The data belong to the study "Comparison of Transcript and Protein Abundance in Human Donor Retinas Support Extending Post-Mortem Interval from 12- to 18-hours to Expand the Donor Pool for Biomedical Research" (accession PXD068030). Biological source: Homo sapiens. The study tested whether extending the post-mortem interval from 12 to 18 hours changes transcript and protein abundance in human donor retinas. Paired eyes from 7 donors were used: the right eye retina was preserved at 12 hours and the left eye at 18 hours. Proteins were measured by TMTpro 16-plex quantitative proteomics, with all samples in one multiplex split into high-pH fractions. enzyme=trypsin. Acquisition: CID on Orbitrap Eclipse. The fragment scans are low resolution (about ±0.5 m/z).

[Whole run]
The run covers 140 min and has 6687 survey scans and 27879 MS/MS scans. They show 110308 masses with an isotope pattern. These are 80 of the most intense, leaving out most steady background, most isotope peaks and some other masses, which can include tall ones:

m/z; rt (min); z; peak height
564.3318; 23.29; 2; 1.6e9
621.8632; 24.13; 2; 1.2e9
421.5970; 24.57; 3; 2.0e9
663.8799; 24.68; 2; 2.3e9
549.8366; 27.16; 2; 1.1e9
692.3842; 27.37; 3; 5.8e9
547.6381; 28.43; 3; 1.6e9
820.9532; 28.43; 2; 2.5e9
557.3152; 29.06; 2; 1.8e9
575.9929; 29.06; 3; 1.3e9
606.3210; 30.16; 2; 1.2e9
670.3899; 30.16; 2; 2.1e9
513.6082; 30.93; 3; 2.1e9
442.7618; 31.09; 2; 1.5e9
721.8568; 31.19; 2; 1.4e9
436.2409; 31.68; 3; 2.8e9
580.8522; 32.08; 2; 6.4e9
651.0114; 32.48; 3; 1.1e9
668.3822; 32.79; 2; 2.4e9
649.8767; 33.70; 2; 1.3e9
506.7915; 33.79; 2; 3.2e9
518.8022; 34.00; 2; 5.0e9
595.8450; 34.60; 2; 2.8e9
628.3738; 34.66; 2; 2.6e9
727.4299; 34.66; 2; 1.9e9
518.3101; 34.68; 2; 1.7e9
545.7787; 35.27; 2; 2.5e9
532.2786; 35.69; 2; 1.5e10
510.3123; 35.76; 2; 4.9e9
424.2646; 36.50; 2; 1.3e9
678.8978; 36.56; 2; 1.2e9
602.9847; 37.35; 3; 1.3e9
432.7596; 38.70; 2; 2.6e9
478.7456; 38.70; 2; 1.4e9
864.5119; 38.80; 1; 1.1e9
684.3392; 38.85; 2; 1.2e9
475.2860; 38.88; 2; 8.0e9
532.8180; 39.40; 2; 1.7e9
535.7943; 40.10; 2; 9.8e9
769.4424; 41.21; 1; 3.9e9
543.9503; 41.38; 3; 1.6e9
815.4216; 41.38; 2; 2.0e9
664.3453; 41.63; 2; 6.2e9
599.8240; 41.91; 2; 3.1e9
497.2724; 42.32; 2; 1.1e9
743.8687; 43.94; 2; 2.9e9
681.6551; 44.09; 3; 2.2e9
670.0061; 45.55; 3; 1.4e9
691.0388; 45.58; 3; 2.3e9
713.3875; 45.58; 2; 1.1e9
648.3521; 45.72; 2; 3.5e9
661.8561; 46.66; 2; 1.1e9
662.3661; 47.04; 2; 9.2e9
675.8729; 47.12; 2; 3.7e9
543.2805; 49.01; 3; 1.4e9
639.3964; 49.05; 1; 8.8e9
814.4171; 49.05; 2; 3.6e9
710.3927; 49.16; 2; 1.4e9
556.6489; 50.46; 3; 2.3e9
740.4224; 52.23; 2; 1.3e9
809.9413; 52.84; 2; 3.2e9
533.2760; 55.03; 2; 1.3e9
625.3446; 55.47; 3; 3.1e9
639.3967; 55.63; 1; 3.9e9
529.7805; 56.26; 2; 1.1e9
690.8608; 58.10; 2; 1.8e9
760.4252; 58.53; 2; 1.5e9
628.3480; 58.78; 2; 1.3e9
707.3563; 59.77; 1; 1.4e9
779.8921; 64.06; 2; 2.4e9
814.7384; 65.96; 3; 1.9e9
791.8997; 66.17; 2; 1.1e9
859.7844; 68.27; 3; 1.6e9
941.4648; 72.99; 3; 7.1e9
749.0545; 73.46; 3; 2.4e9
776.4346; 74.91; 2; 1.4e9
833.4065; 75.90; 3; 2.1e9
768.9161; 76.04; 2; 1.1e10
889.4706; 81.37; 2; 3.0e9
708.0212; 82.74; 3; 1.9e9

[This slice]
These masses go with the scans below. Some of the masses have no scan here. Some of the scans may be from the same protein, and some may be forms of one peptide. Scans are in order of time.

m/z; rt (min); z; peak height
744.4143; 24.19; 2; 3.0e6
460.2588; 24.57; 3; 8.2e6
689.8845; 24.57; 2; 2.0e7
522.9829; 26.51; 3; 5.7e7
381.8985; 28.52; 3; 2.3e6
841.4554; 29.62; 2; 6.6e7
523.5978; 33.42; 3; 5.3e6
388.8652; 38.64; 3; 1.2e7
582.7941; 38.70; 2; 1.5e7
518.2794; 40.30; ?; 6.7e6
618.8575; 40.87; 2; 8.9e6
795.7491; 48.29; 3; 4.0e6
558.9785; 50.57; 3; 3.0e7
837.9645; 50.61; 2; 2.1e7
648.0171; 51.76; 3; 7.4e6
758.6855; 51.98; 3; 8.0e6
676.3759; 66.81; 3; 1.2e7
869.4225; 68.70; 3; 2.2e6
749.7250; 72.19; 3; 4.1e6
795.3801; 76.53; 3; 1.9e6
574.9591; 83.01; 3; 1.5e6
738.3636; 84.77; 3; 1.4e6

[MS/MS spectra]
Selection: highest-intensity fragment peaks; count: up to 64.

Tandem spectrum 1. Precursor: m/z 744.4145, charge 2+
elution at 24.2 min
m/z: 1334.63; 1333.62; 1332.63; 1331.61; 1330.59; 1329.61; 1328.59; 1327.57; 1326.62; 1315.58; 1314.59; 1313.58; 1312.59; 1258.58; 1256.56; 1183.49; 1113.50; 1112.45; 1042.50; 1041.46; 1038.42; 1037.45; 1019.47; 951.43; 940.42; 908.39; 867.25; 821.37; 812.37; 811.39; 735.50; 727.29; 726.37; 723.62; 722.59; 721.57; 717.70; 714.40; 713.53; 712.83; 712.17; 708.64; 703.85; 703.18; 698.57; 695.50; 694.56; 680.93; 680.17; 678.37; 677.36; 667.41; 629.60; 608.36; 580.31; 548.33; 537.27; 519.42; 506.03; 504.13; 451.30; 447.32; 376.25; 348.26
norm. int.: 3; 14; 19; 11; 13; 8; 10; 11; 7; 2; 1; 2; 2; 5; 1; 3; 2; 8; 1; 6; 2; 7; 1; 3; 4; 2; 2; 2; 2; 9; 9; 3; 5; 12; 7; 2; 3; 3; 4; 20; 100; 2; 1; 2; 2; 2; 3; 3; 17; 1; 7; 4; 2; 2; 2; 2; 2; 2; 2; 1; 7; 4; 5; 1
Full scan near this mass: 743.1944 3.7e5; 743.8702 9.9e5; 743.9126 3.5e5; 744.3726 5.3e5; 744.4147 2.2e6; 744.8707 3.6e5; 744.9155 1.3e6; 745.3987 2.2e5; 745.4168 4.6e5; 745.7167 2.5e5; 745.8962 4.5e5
Annotation:
451.30  y1
580.31  y2
667.41  y3
811.39  y5
940.42  y6
1041.46  y7
1112.45  y8
376.25  b1
447.32  b2
548.33  b3
677.36  b4
821.37  b6
1037.45  b8
735.50  prec-H2O^2+
678.37  b4 M+1
812.37  y5 M+1
1038.42  b8 M+1
1042.50  y7 M+1
1113.50  y8 M+1
Suggested sequence: [+304.2071]-AATEGSSEK[+304.2071] 0.90
Protein: Transcription factor 20 (TCF20, Q9UGU0)

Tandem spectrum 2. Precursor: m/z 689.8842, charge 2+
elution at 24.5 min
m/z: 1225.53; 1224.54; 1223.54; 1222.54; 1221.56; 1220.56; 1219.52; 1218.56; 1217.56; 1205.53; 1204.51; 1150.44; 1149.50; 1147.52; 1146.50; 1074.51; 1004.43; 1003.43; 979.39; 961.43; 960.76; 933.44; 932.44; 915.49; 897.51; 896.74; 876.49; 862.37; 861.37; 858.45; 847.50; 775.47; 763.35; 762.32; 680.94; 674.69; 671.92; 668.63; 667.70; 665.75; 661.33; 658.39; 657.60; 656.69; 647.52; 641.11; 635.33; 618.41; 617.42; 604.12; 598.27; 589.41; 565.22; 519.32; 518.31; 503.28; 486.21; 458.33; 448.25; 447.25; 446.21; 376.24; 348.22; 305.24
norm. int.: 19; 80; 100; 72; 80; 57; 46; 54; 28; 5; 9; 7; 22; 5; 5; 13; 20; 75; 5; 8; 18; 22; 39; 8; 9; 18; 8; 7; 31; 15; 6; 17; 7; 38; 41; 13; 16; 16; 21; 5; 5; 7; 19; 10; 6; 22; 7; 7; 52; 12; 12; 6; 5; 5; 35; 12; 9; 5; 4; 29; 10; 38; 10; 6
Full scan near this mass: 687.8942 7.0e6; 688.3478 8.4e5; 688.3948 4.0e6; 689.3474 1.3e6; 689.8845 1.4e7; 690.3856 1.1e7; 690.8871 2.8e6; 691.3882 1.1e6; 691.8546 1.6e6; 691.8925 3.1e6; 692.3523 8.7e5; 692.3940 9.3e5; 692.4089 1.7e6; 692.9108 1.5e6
Annotation:
446.21  y4
503.28  y5
604.12  y6
762.32  y8
861.37  y9
932.44  y10
1003.43  y11
376.24  b1
447.25  b2
518.31  b3
617.42  b4
775.47  b6
876.49  b7
1204.51  b11
486.21  y5-NH3
858.45  b7-H2O
348.22  a1
589.41  a4
680.94  prec-H2O^2+
448.25  b2 M+1
519.32  b3 M+1
618.41  b4 M+1
763.35  y8 M+1
862.37  y9 M+1
1004.43  y11 M+1
1205.53  b11 M+1
Suggested sequence: [+304.2071]-AAAVASTGPSSR 0.99
Protein: Microtubule-associated protein 4 (MAP4, P27816)

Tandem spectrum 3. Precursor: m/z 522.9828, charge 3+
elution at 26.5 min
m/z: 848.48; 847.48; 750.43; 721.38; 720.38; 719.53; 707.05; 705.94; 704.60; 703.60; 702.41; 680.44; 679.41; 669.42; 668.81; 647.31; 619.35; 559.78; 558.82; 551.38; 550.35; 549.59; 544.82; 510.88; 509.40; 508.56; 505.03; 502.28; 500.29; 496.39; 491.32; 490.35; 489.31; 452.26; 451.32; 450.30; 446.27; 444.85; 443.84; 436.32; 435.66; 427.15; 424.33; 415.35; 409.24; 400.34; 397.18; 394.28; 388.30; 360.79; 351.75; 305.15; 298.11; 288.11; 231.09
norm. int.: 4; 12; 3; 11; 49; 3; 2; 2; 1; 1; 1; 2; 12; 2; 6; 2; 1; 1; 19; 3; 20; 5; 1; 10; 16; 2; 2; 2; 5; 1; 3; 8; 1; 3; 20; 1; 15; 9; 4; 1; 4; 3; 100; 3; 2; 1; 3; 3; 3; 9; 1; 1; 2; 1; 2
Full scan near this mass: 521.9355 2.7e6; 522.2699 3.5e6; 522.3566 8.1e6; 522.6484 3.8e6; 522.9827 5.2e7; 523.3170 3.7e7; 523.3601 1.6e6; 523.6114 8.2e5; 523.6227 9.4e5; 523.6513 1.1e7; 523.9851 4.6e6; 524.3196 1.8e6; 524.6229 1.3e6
Annotation:
451.32  y1
550.35  y2
679.41  y3
750.43  y4
847.48  y5
424.33  y5^2+
668.81  y7^2+
446.27  y7^3+
720.38  b4
360.79  b4^2+
444.85  b6^2+
509.40  b7^2+
558.82  b8^2+
415.35  y5-H2O^2+
500.29  b7-H2O^2+
452.26  y1 M+1
551.38  y2 M+1
680.44  y3 M+1
721.38  b4 M+1
848.48  y5 M+1
Suggested sequence: TEGK[+304.2071]PAEVK[+304.2071] 0.99
Protein: Microtubule-associated protein 4 (MAP4, P27816)

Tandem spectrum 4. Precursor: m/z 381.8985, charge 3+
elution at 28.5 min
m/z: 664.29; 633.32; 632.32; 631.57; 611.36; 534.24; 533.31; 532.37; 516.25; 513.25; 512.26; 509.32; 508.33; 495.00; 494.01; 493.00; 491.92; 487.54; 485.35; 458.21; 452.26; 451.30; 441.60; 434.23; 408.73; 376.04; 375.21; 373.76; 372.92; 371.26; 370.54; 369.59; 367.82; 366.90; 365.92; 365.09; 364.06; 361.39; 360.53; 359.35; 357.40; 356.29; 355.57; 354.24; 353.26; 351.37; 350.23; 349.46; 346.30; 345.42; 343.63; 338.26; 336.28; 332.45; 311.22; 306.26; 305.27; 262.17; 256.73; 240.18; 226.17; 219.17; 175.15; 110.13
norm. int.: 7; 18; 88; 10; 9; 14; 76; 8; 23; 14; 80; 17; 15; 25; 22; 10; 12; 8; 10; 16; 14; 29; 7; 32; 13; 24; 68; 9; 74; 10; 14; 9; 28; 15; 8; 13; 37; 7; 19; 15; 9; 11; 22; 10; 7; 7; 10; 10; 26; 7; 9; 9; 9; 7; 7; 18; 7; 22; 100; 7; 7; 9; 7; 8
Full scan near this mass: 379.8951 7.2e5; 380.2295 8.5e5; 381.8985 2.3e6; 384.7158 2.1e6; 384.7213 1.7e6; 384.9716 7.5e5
Annotation:
175.15  y1
262.17  y2
375.21  y3
512.26  y4
256.73  y4^2+
611.36  y5
306.26  y5^2+
434.23  b1
533.31  b2
632.32  b3
485.35  b6^2+
110.13  imm(H)
376.04  y3 M+1
513.25  y4 M+1
534.24  b2 M+1
633.32  b3 M+1
Suggested sequence: [+304.2071]-EVVHLSR 0.99
Protein: Threonine synthase-like 2 (THNSL2, Q86YJ6)

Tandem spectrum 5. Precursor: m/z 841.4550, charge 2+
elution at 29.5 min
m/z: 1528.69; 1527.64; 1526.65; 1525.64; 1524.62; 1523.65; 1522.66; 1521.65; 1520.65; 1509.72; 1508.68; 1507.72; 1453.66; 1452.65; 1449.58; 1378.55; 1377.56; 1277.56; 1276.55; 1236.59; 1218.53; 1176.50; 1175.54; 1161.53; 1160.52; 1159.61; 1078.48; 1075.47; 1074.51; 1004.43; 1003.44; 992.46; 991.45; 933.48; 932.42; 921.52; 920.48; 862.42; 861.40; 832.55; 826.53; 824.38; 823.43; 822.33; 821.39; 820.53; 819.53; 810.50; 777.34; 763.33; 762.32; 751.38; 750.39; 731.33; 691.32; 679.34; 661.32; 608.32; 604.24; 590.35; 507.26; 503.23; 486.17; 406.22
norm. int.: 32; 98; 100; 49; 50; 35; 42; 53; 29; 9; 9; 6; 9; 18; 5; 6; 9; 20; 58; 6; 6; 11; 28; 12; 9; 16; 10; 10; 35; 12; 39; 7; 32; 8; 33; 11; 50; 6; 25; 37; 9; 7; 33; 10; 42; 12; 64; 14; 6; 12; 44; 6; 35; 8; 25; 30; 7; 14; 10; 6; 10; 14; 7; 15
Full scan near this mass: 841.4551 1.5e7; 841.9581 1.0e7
Relative to scan 2, this peptide measures about 303.14 Da heavier. The peaks in common include that scan's y5, y6, y8, y9, y10 and y11. Moved by the same mass: scan 2's b1 to 679.34 (b4 here), b2 to 750.39 (b5 here), b3 to 821.39 (b6 here), b4 to 920.48 (b7 here), b6 to 1078.48 (b9 here).
Annotation:
503.23  y5
604.24  y6
691.32  y7
762.32  y8
861.40  y9
932.42  y10
1003.44  y11
1074.51  y12
1175.54  y13
1276.55  y14
406.22  b1
507.26  b2
608.32  b3
679.34  b4
750.39  b5
821.39  b6
920.48  b7
991.45  b8
1078.48  b9
1236.59  b11
1507.72  b14
486.17  y5-NH3
590.35  b3-H2O
661.32  b4-H2O
1161.53  b10-H2O
1218.53  b11-H2O
832.55  prec-H2O^2+
751.38  b5 M+1
763.33  y8 M+1
822.33  b6 M+1
862.42  y9 M+1
921.52  b7 M+1
933.48  y10 M+1
992.46  b8 M+1
1004.43  y11 M+1
1075.47  y12 M+1
1176.50  y13 M+1
1277.56  y14 M+1
Suggested sequence: [+304.2071]-TTTAAAVASTGPSSR 0.99
Protein: Microtubule-associated protein 4 (MAP4, P27816)

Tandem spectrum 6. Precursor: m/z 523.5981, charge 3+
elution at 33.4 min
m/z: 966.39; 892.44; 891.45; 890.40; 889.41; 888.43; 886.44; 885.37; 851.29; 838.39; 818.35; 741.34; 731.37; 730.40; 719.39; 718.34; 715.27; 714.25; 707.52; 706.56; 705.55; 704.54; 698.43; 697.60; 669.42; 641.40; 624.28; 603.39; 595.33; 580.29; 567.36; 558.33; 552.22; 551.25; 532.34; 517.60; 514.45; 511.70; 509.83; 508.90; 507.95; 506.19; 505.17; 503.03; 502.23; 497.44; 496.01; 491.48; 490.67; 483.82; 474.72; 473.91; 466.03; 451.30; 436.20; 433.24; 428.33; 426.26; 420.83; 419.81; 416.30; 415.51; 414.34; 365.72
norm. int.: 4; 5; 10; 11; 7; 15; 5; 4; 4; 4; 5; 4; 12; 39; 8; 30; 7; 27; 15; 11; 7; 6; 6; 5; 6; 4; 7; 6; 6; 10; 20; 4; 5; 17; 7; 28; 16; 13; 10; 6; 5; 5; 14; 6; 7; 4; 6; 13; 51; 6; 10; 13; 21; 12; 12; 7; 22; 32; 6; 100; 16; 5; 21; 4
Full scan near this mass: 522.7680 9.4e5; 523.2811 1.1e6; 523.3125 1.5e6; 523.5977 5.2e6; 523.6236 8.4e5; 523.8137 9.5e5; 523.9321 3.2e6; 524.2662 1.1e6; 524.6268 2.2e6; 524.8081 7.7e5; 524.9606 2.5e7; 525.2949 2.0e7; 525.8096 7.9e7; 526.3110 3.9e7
Annotation:
436.20  y3
551.25  y4
714.25  y5
851.29  y6
426.26  y6^2+
966.39  y7
483.82  y7^2+
433.24  b1
532.34  b2
603.39  b3
718.34  b4
428.33  b5^2+
509.83  b6^2+
567.36  b7^2+
624.28  b8^2+
517.60  prec-H2O^3+
552.22  y4 M+1
715.27  y5 M+1
719.39  b4 M+1
Suggested sequence: [+304.2071]-QVADHYDNFR 0.99
Protein: Methionine--tRNA ligase, mitochondrial (MARS2, Q96GW9)

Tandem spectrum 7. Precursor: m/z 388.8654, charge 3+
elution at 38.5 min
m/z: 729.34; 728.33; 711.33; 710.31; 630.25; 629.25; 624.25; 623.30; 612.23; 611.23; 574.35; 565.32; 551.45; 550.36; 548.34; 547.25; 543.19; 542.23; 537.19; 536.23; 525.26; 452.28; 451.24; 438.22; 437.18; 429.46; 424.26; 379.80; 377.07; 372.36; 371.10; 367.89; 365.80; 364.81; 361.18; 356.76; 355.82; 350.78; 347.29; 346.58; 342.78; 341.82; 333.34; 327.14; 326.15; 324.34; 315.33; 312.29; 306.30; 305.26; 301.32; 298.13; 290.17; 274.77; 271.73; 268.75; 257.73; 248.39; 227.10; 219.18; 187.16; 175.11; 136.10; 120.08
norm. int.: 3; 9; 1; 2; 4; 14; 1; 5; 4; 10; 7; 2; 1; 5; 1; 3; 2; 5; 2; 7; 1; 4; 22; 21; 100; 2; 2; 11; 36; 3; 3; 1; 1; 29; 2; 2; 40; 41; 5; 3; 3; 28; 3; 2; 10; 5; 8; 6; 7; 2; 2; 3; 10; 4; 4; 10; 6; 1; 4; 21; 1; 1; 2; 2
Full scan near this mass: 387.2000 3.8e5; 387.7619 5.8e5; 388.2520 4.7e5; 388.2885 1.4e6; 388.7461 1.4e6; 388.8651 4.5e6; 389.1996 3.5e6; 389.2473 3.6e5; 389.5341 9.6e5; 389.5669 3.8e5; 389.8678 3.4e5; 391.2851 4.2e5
Annotation:
542.23  y4
271.73  y4^2+
629.25  y5
315.33  y5^2+
350.78  y6^2+
536.23  b2
268.75  b2^2+
623.30  b3
611.23  y5-H2O
341.82  y6-H2O^2+
437.18  a1
136.10  imm(Y)
537.19  b2 M+1
543.19  y4 M+1
612.23  y5-H2O M+1
624.25  b3 M+1
630.25  y5 M+1
Suggested sequence: [+304.2071]-C[+57.0215]ASGFYR 0.85 or another sequence or form 0.15
Protein: Laminin subunit alpha-3 (LAMA3, Q16787)

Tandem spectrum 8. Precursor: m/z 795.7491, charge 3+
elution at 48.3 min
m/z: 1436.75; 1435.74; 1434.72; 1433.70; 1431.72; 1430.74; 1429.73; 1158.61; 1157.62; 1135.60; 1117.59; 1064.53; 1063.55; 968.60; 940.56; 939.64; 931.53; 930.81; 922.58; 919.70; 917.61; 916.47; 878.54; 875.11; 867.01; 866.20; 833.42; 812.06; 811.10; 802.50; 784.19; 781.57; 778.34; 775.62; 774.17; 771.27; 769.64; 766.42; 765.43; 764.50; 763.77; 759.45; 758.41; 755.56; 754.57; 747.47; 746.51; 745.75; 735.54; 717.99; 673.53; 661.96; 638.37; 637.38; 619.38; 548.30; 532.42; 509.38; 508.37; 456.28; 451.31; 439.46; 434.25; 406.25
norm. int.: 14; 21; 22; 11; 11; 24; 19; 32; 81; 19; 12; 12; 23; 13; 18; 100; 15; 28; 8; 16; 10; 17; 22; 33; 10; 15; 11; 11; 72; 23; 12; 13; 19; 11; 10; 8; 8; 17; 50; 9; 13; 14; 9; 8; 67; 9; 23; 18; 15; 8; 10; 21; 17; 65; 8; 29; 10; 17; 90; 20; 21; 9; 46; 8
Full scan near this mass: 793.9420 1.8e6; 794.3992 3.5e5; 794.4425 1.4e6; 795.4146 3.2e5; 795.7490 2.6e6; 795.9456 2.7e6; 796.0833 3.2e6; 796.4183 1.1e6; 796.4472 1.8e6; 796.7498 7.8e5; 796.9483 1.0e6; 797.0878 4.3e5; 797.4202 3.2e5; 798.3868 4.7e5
Annotation:
451.31  y1
508.37  y2
637.38  y3
765.43  y4
878.54  y5
661.96  y9^2+
735.54  y10^2+
919.70  y13^2+
434.25  b1
548.30  b2
916.47  b5
1063.55  b6
532.42  b6^2+
754.57  b10^2+
811.10  b11^2+
875.11  b12^2+
939.64  b13^2+
619.38  y3-H2O
406.25  a1
509.38  y2 M+1
638.37  y3 M+1
766.42  y4 M+1
917.61  b5 M+1
1064.53  b6 M+1
Suggested sequence: [+304.2071]-ENPR[+0.9840]NFSDNQLQEGK[+304.2071] 0.80 or [+304.2071]-ENPRN[+0.9840]FSDNQLQEGK[+304.2071] 0.10
These differ only in where the modification sits.
Protein: Transgelin-2 (TAGLN2, P37802)

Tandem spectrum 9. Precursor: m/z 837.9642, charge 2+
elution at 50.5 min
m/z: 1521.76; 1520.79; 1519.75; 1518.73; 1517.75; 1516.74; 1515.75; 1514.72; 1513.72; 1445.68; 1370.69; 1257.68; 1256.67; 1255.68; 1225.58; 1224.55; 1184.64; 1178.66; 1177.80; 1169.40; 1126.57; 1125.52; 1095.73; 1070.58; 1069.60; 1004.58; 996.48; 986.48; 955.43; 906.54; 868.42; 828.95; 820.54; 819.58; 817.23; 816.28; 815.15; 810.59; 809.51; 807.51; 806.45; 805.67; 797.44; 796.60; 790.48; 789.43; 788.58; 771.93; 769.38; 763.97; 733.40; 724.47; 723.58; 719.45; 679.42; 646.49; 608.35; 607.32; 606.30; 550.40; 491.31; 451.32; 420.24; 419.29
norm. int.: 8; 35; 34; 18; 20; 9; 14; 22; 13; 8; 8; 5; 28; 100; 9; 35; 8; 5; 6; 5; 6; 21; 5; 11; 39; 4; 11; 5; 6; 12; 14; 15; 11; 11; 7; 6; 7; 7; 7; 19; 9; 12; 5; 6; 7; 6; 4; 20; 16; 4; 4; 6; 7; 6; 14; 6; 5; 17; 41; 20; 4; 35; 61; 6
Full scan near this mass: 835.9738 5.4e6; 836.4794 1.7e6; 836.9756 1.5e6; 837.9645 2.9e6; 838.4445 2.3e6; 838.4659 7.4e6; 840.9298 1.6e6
Annotation:
451.32  y1
550.40  y2
679.42  y3
807.51  y4
906.54  y5
1069.60  y6
1184.64  y7
1255.68  y8
420.24  b1
491.31  b2
606.30  b3
769.38  b4
868.42  b5
996.48  b6
1125.52  b7
1224.55  b8
789.43  y4-H2O
790.48  y4-NH3
828.95  prec-H2O^2+
607.32  b3 M+1
1070.58  y6 M+1
1126.57  b7 M+1
1225.58  b8 M+1
1256.67  y8 M+1
Suggested sequence: [+304.2071]-N[+0.9840]ADYVQEVK[+304.2071] 0.98
Protein: Synaptic vesicle membrane protein VAT-1 homolog-like (VAT1L, Q9HCJ6)

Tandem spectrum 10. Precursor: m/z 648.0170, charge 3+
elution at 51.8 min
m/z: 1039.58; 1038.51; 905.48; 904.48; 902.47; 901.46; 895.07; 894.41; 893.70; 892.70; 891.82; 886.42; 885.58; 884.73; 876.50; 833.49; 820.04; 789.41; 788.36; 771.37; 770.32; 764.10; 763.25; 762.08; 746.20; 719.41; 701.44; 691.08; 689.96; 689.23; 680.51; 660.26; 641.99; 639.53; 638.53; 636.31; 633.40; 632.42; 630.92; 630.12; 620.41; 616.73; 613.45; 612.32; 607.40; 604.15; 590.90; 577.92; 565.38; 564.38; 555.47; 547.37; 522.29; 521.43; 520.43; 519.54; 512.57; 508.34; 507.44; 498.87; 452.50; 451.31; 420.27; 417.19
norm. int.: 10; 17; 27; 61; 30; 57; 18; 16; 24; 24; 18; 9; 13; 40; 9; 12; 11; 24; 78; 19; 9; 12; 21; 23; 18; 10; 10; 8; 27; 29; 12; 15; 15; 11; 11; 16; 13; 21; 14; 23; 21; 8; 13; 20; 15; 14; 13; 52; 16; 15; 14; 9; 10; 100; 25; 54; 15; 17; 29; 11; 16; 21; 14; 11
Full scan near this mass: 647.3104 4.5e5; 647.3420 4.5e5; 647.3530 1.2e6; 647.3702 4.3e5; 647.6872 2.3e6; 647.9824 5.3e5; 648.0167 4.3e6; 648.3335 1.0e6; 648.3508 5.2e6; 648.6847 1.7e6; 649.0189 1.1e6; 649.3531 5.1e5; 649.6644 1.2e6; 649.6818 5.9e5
Annotation:
417.19  y3
660.26  y5
788.36  y6
901.46  y7
451.31  y7^2+
1038.51  y8
519.54  y8^2+
555.47  y9^2+
612.32  y10^2+
762.08  y13^2+
420.27  b1
632.42  b3
719.41  b4
833.49  b5
904.48  b6
521.43  b7^2+
577.92  b8^2+
820.04  b12^2+
884.73  b13^2+
770.32  y6-H2O
771.37  y6-NH3
701.44  b4-H2O
789.41  y6 M+1
902.47  y7 M+1
905.48  b6 M+1
1039.58  y8 M+1
Suggested sequence: [+304.2071]-DVLSNAHIQNELER 0.99
Protein: DNA-directed RNA polymerase II subunit RPB1 (POLR2A, P24928)

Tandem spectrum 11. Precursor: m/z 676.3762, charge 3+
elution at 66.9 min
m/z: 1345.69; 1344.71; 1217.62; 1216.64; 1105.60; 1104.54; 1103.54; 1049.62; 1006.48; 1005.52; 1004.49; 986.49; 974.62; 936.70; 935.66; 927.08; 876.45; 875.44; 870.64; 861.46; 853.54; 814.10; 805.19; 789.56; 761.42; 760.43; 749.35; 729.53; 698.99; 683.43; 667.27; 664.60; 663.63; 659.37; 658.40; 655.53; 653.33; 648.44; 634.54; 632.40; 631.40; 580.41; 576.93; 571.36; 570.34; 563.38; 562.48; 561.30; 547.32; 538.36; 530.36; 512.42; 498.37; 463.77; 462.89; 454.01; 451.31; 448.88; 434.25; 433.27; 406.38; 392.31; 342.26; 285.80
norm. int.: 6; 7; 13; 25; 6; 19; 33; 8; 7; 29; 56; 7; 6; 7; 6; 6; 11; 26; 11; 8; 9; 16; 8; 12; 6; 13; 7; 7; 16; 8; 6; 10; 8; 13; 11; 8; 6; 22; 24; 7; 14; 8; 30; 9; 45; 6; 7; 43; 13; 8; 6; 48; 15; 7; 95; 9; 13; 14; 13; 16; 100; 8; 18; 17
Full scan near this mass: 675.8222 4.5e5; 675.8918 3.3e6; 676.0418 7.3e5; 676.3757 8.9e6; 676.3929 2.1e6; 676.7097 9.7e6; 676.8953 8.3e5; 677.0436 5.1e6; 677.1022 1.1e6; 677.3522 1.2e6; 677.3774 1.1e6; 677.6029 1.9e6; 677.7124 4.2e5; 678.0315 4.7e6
Annotation:
530.36  y4
631.40  y5
760.43  y6
875.44  y7
1004.49  y8
1103.54  y9
1216.64  y10
1344.71  y11
729.53  y12^2+
433.27  b1
570.34  b2
285.80  b2^2+
683.43  b3
342.26  b3^2+
406.38  b4^2+
462.89  b5^2+
512.42  b6^2+
576.93  b7^2+
634.54  b8^2+
698.99  b9^2+
749.35  b10^2+
814.10  b11^2+
870.64  b12^2+
927.08  b13^2+
986.49  y8-H2O
861.46  b12-H2O^2+
655.53  a3
571.36  b2 M+1
632.40  y5 M+1
761.42  y6 M+1
876.45  y7 M+1
1005.52  y8 M+1
1104.54  y9 M+1
1217.62  y10 M+1
1345.69  y11 M+1
Suggested sequence: [+304.2071]-QHLQLVEDETELLR 0.99
Protein: Microtubule cross-linking factor 3 (MTCL3, Q5TF21)

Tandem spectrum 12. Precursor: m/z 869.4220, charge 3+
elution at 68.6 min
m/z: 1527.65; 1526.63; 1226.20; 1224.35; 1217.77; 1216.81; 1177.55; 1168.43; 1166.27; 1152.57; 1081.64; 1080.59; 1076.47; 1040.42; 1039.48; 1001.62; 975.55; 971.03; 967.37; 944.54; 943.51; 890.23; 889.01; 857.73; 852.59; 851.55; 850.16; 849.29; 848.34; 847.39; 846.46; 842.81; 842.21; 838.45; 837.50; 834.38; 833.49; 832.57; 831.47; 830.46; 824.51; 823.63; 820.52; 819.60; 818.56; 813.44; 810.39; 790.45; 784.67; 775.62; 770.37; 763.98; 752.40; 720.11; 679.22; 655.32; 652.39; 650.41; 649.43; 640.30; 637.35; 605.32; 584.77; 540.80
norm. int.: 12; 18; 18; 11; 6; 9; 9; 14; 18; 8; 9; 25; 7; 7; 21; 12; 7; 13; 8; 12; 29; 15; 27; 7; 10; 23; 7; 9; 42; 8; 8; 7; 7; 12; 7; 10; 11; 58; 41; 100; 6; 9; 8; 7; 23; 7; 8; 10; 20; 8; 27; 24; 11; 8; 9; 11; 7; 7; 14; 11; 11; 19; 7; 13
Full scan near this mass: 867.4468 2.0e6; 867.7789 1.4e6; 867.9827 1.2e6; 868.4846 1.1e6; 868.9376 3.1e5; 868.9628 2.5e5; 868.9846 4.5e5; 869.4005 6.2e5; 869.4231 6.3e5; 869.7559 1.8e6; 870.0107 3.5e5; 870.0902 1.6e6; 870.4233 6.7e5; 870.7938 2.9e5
Annotation:
830.46  y7
943.51  y8
1080.59  y9
540.80  y9^2+
720.11  y12^2+
784.67  y13^2+
842.21  y14^2+
752.40  b4
1039.48  b7
1168.43  b8
584.77  b8^2+
1526.63  b11
763.98  b11^2+
832.57  b12^2+
889.01  b13^2+
1166.27  b18^2+
1216.81  b19^2+
813.44  y7-NH3
605.32  y5 or b3
1001.62  y17^2+ or b15^2+
831.47  y7 M+1
944.54  y8 M+1
1040.42  b7 M+1
1081.64  y9 M+1
1527.65  b11 M+1
Suggested sequence: [+304.2071]-NADFDGDEMNLHLPQSLETR 0.99
Protein: DNA-directed RNA polymerase II subunit RPB1 (POLR2A, P24928)

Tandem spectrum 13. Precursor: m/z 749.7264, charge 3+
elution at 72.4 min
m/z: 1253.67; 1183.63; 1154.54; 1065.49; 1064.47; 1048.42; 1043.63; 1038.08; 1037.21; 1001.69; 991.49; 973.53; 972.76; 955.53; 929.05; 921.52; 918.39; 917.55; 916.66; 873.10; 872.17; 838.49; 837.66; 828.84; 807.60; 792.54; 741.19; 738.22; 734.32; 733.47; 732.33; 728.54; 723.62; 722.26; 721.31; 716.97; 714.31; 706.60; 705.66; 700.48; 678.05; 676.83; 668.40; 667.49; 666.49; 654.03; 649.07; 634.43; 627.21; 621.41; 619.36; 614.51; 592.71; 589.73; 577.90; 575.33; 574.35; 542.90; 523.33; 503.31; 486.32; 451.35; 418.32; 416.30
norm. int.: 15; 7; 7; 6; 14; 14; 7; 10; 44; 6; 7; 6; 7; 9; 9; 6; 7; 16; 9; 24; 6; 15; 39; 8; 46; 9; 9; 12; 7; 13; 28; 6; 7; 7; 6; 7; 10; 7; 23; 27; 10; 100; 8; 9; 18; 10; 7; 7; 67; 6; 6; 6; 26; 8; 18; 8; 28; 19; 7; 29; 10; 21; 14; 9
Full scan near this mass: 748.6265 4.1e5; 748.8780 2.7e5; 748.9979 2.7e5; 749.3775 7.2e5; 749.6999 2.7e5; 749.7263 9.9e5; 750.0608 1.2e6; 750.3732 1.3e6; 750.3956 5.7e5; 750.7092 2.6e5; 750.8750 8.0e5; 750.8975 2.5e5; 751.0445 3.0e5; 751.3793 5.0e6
Annotation:
416.30  y3
503.31  y4
634.43  y5
1064.47  y9
418.32  b1
1183.63  b8
592.71  b8^2+
714.31  b10^2+
807.60  b12^2+
873.10  b13^2+
916.66  b14^2+
1037.21  b16^2+
486.32  y4-NH3 or b6^2+
705.66  b10-H2O^2+ or y6
1065.49  y9 M+1
Suggested sequence: [+304.2071]-IPQQAELVDEDAMSQIR 0.90
Protein: Katanin p80 WD40 repeat-containing subunit B1 (KATNB1, Q9BVA0)

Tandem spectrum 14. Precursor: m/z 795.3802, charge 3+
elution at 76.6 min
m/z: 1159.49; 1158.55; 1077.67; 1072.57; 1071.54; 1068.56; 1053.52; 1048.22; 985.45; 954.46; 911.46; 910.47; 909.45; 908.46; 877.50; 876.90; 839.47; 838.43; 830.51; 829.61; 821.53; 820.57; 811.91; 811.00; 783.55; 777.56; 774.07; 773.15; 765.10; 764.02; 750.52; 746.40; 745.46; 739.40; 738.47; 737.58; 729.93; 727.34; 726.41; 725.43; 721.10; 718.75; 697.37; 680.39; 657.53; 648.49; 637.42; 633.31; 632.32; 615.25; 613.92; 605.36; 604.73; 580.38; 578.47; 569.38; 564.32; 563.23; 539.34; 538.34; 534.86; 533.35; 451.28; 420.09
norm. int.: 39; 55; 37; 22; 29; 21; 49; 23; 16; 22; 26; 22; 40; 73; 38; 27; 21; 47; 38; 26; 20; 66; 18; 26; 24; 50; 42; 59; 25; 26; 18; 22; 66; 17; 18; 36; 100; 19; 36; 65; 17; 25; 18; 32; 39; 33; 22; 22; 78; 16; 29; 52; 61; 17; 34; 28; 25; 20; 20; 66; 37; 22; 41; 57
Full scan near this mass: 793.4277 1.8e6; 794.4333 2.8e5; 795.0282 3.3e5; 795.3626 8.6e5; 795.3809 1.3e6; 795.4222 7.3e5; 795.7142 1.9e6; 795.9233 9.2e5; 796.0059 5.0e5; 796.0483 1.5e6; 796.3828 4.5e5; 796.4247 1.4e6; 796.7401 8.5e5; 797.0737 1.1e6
Annotation:
632.32  y5
745.46  y6
908.46  y7
1071.54  y8
1158.55  y9
830.51  y14^2+
725.43  b3
838.43  b4
1068.56  b6
613.92  b8^2+
657.53  b9^2+
820.57  b11^2+
876.90  b12^2+
1048.22  b15^2+
648.49  b9-H2O^2+
729.93  b10-H2O^2+
569.38  a2
697.37  a3
615.25  y5-NH3 or y10^2+
633.31  y5 M+1
726.41  b3 M+1
746.40  y6 M+1
839.47  b4 M+1
909.45  y7 M+1
1072.57  y8 M+1
1159.49  y9 M+1
Suggested sequence: [+304.2071]-EYQLN[+0.9840]DSASYYLNDLDR 0.60 or [+304.2071]-EYQ[+0.9840]LNDSASYYLNDLDR 0.30
These differ only in where the modification sits.
Protein: Guanine nucleotide-binding protein G(i) subunit alpha-3 (GNAI3, P08754)

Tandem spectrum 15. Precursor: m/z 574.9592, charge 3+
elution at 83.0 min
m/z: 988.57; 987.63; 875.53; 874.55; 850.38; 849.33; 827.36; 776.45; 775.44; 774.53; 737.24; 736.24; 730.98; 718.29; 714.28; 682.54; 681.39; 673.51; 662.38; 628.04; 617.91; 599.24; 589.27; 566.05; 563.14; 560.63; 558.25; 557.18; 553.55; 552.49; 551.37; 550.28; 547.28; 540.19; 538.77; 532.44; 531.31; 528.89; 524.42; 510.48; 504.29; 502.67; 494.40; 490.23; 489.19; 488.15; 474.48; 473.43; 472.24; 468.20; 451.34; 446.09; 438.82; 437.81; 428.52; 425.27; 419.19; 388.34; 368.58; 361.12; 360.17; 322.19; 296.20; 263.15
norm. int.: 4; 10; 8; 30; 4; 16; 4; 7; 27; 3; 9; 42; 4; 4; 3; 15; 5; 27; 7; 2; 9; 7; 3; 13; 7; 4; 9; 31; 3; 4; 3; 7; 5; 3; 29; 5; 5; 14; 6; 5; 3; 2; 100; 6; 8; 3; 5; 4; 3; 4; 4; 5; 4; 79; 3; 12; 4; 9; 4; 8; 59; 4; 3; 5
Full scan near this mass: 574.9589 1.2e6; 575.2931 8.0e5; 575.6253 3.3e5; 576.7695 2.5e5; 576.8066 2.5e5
Annotation:
263.15  y2
360.17  y3
489.19  y4
736.24  y6
849.33  y7
662.38  b3
775.44  b4
388.34  b4^2+
874.55  b5
437.81  b5^2+
987.63  b6
494.40  b6^2+
617.91  b8^2+
682.54  b9^2+
673.51  b9-H2O^2+
361.12  y3 M+1
737.24  y6 M+1
776.45  b4 M+1
850.38  y7 M+1
875.53  b5 M+1
988.57  b6 M+1
Suggested sequence: [+304.2071]-DLEIVLC[+57.0215]SEPPM[+15.9949] 0.99
Protein: Calretinin (CALB2, P22676)

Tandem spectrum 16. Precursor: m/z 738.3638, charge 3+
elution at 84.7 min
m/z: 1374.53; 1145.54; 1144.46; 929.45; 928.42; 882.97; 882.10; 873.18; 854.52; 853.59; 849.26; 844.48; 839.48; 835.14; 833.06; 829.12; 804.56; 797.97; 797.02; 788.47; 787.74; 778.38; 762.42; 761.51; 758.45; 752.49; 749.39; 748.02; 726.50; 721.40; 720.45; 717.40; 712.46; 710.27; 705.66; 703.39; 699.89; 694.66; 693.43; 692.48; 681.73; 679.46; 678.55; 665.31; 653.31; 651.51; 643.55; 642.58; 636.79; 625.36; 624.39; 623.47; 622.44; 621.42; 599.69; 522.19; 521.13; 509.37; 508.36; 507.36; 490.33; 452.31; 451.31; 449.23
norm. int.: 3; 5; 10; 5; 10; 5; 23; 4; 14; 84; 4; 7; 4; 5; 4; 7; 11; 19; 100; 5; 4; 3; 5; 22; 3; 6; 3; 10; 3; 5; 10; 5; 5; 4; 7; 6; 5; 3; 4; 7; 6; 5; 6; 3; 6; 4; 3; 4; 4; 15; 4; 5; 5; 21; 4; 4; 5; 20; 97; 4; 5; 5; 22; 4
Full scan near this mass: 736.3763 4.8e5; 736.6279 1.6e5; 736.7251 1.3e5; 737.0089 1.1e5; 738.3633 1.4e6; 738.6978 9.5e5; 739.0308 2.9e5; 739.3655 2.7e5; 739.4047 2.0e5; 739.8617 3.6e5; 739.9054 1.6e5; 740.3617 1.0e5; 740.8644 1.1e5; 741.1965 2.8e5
Annotation:
451.31  y1
508.36  y2
621.42  y3
692.48  y4
839.48  y5
699.89  y10^2+
928.42  b5
1144.46  b7
1374.53  b9
761.51  b10^2+
797.02  b11^2+
853.59  b12^2+
882.10  b13^2+
490.33  y2-H2O
717.40  b4-H3PO4
712.46  b10-H3PO4^2+
748.02  b11-H3PO4^2+
804.56  b12-H3PO4^2+
833.06  b13-H3PO4^2+
452.31  y1 M+1
509.37  y2 M+1
622.44  y3 M+1
693.43  y4 M+1
929.45  b5 M+1
1145.54  b7 M+1
Suggested sequence: [+304.2071]-DMS[+79.9663]PLSETEM[+15.9949]ALGK[+304.2071] 0.90 or [+304.2071]-DMSPLS[+79.9663]ETEM[+15.9949]ALGK[+304.2071] 0.05
These differ only in where the modification sits.
Protein: Microtubule-associated protein 4 (MAP4, P27816)

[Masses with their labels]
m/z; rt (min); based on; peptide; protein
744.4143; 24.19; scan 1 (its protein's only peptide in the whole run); [+304.2071]-AATEGSSEK[+304.2071]; TCF20 (rests on one peptide)
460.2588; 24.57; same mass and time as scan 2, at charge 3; [+304.2071]-AAAVASTGPSSR; MAP4
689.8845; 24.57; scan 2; [+304.2071]-AAAVASTGPSSR; MAP4
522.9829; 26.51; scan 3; TEGK[+304.2071]PAEVK[+304.2071]; MAP4
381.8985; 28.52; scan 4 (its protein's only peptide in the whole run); [+304.2071]-EVVHLSR; THNSL2 (rests on one peptide)
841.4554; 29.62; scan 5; [+304.2071]-TTTAAAVASTGPSSR; MAP4
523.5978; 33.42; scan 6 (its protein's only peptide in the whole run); [+304.2071]-QVADHYDNFR; MARS2 (rests on one peptide)
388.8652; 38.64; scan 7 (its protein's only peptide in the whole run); [+304.2071]-C[+57.0215]ASGFYR; LAMA3 (rests on one peptide)
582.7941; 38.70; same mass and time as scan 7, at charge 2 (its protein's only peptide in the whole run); [+304.2071]-C[+57.0215]ASGFYR; LAMA3 (rests on one peptide)
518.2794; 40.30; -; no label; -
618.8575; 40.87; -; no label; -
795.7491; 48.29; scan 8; [+304.2071]-ENPR[+0.9840]NFSDNQLQEGK[+304.2071] (site uncertain); TAGLN2
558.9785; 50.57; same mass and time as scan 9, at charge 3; [+304.2071]-N[+0.9840]ADYVQEVK[+304.2071]; VAT1L
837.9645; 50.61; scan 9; [+304.2071]-N[+0.9840]ADYVQEVK[+304.2071]; VAT1L
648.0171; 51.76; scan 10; [+304.2071]-DVLSNAHIQNELER; POLR2A
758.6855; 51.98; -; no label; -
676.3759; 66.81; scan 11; [+304.2071]-QHLQLVEDETELLR; MTCL3
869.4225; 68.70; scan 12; [+304.2071]-NADFDGDEMNLHLPQSLETR; POLR2A
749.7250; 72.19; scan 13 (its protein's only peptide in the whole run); [+304.2071]-IPQQAELVDEDAMSQIR; KATNB1 (rests on one peptide)
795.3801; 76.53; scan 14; [+304.2071]-EYQLN[+0.9840]DSASYYLNDLDR (site uncertain); GNAI3
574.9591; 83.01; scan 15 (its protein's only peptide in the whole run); [+304.2071]-DLEIVLC[+57.0215]SEPPM[+15.9949]; CALB2 (rests on one peptide)
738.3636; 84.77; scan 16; [+304.2071]-DMS[+79.9663]PLSETEM[+15.9949]ALGK[+304.2071] (site uncertain); MAP4

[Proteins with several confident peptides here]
- Scans 2, 3, 5 and 16: 4 peptides of Microtubule-associated protein 4 (MAP4, P27816). These scans cover residues 505-518, 810-824 and 839-847 of its 1152 residues.
- Scans 10 and 12: 2 peptides of DNA-directed RNA polymerase II subunit RPB1 (POLR2A, P24928). These scans cover residues 493-512 and 941-954 of its 1970 residues.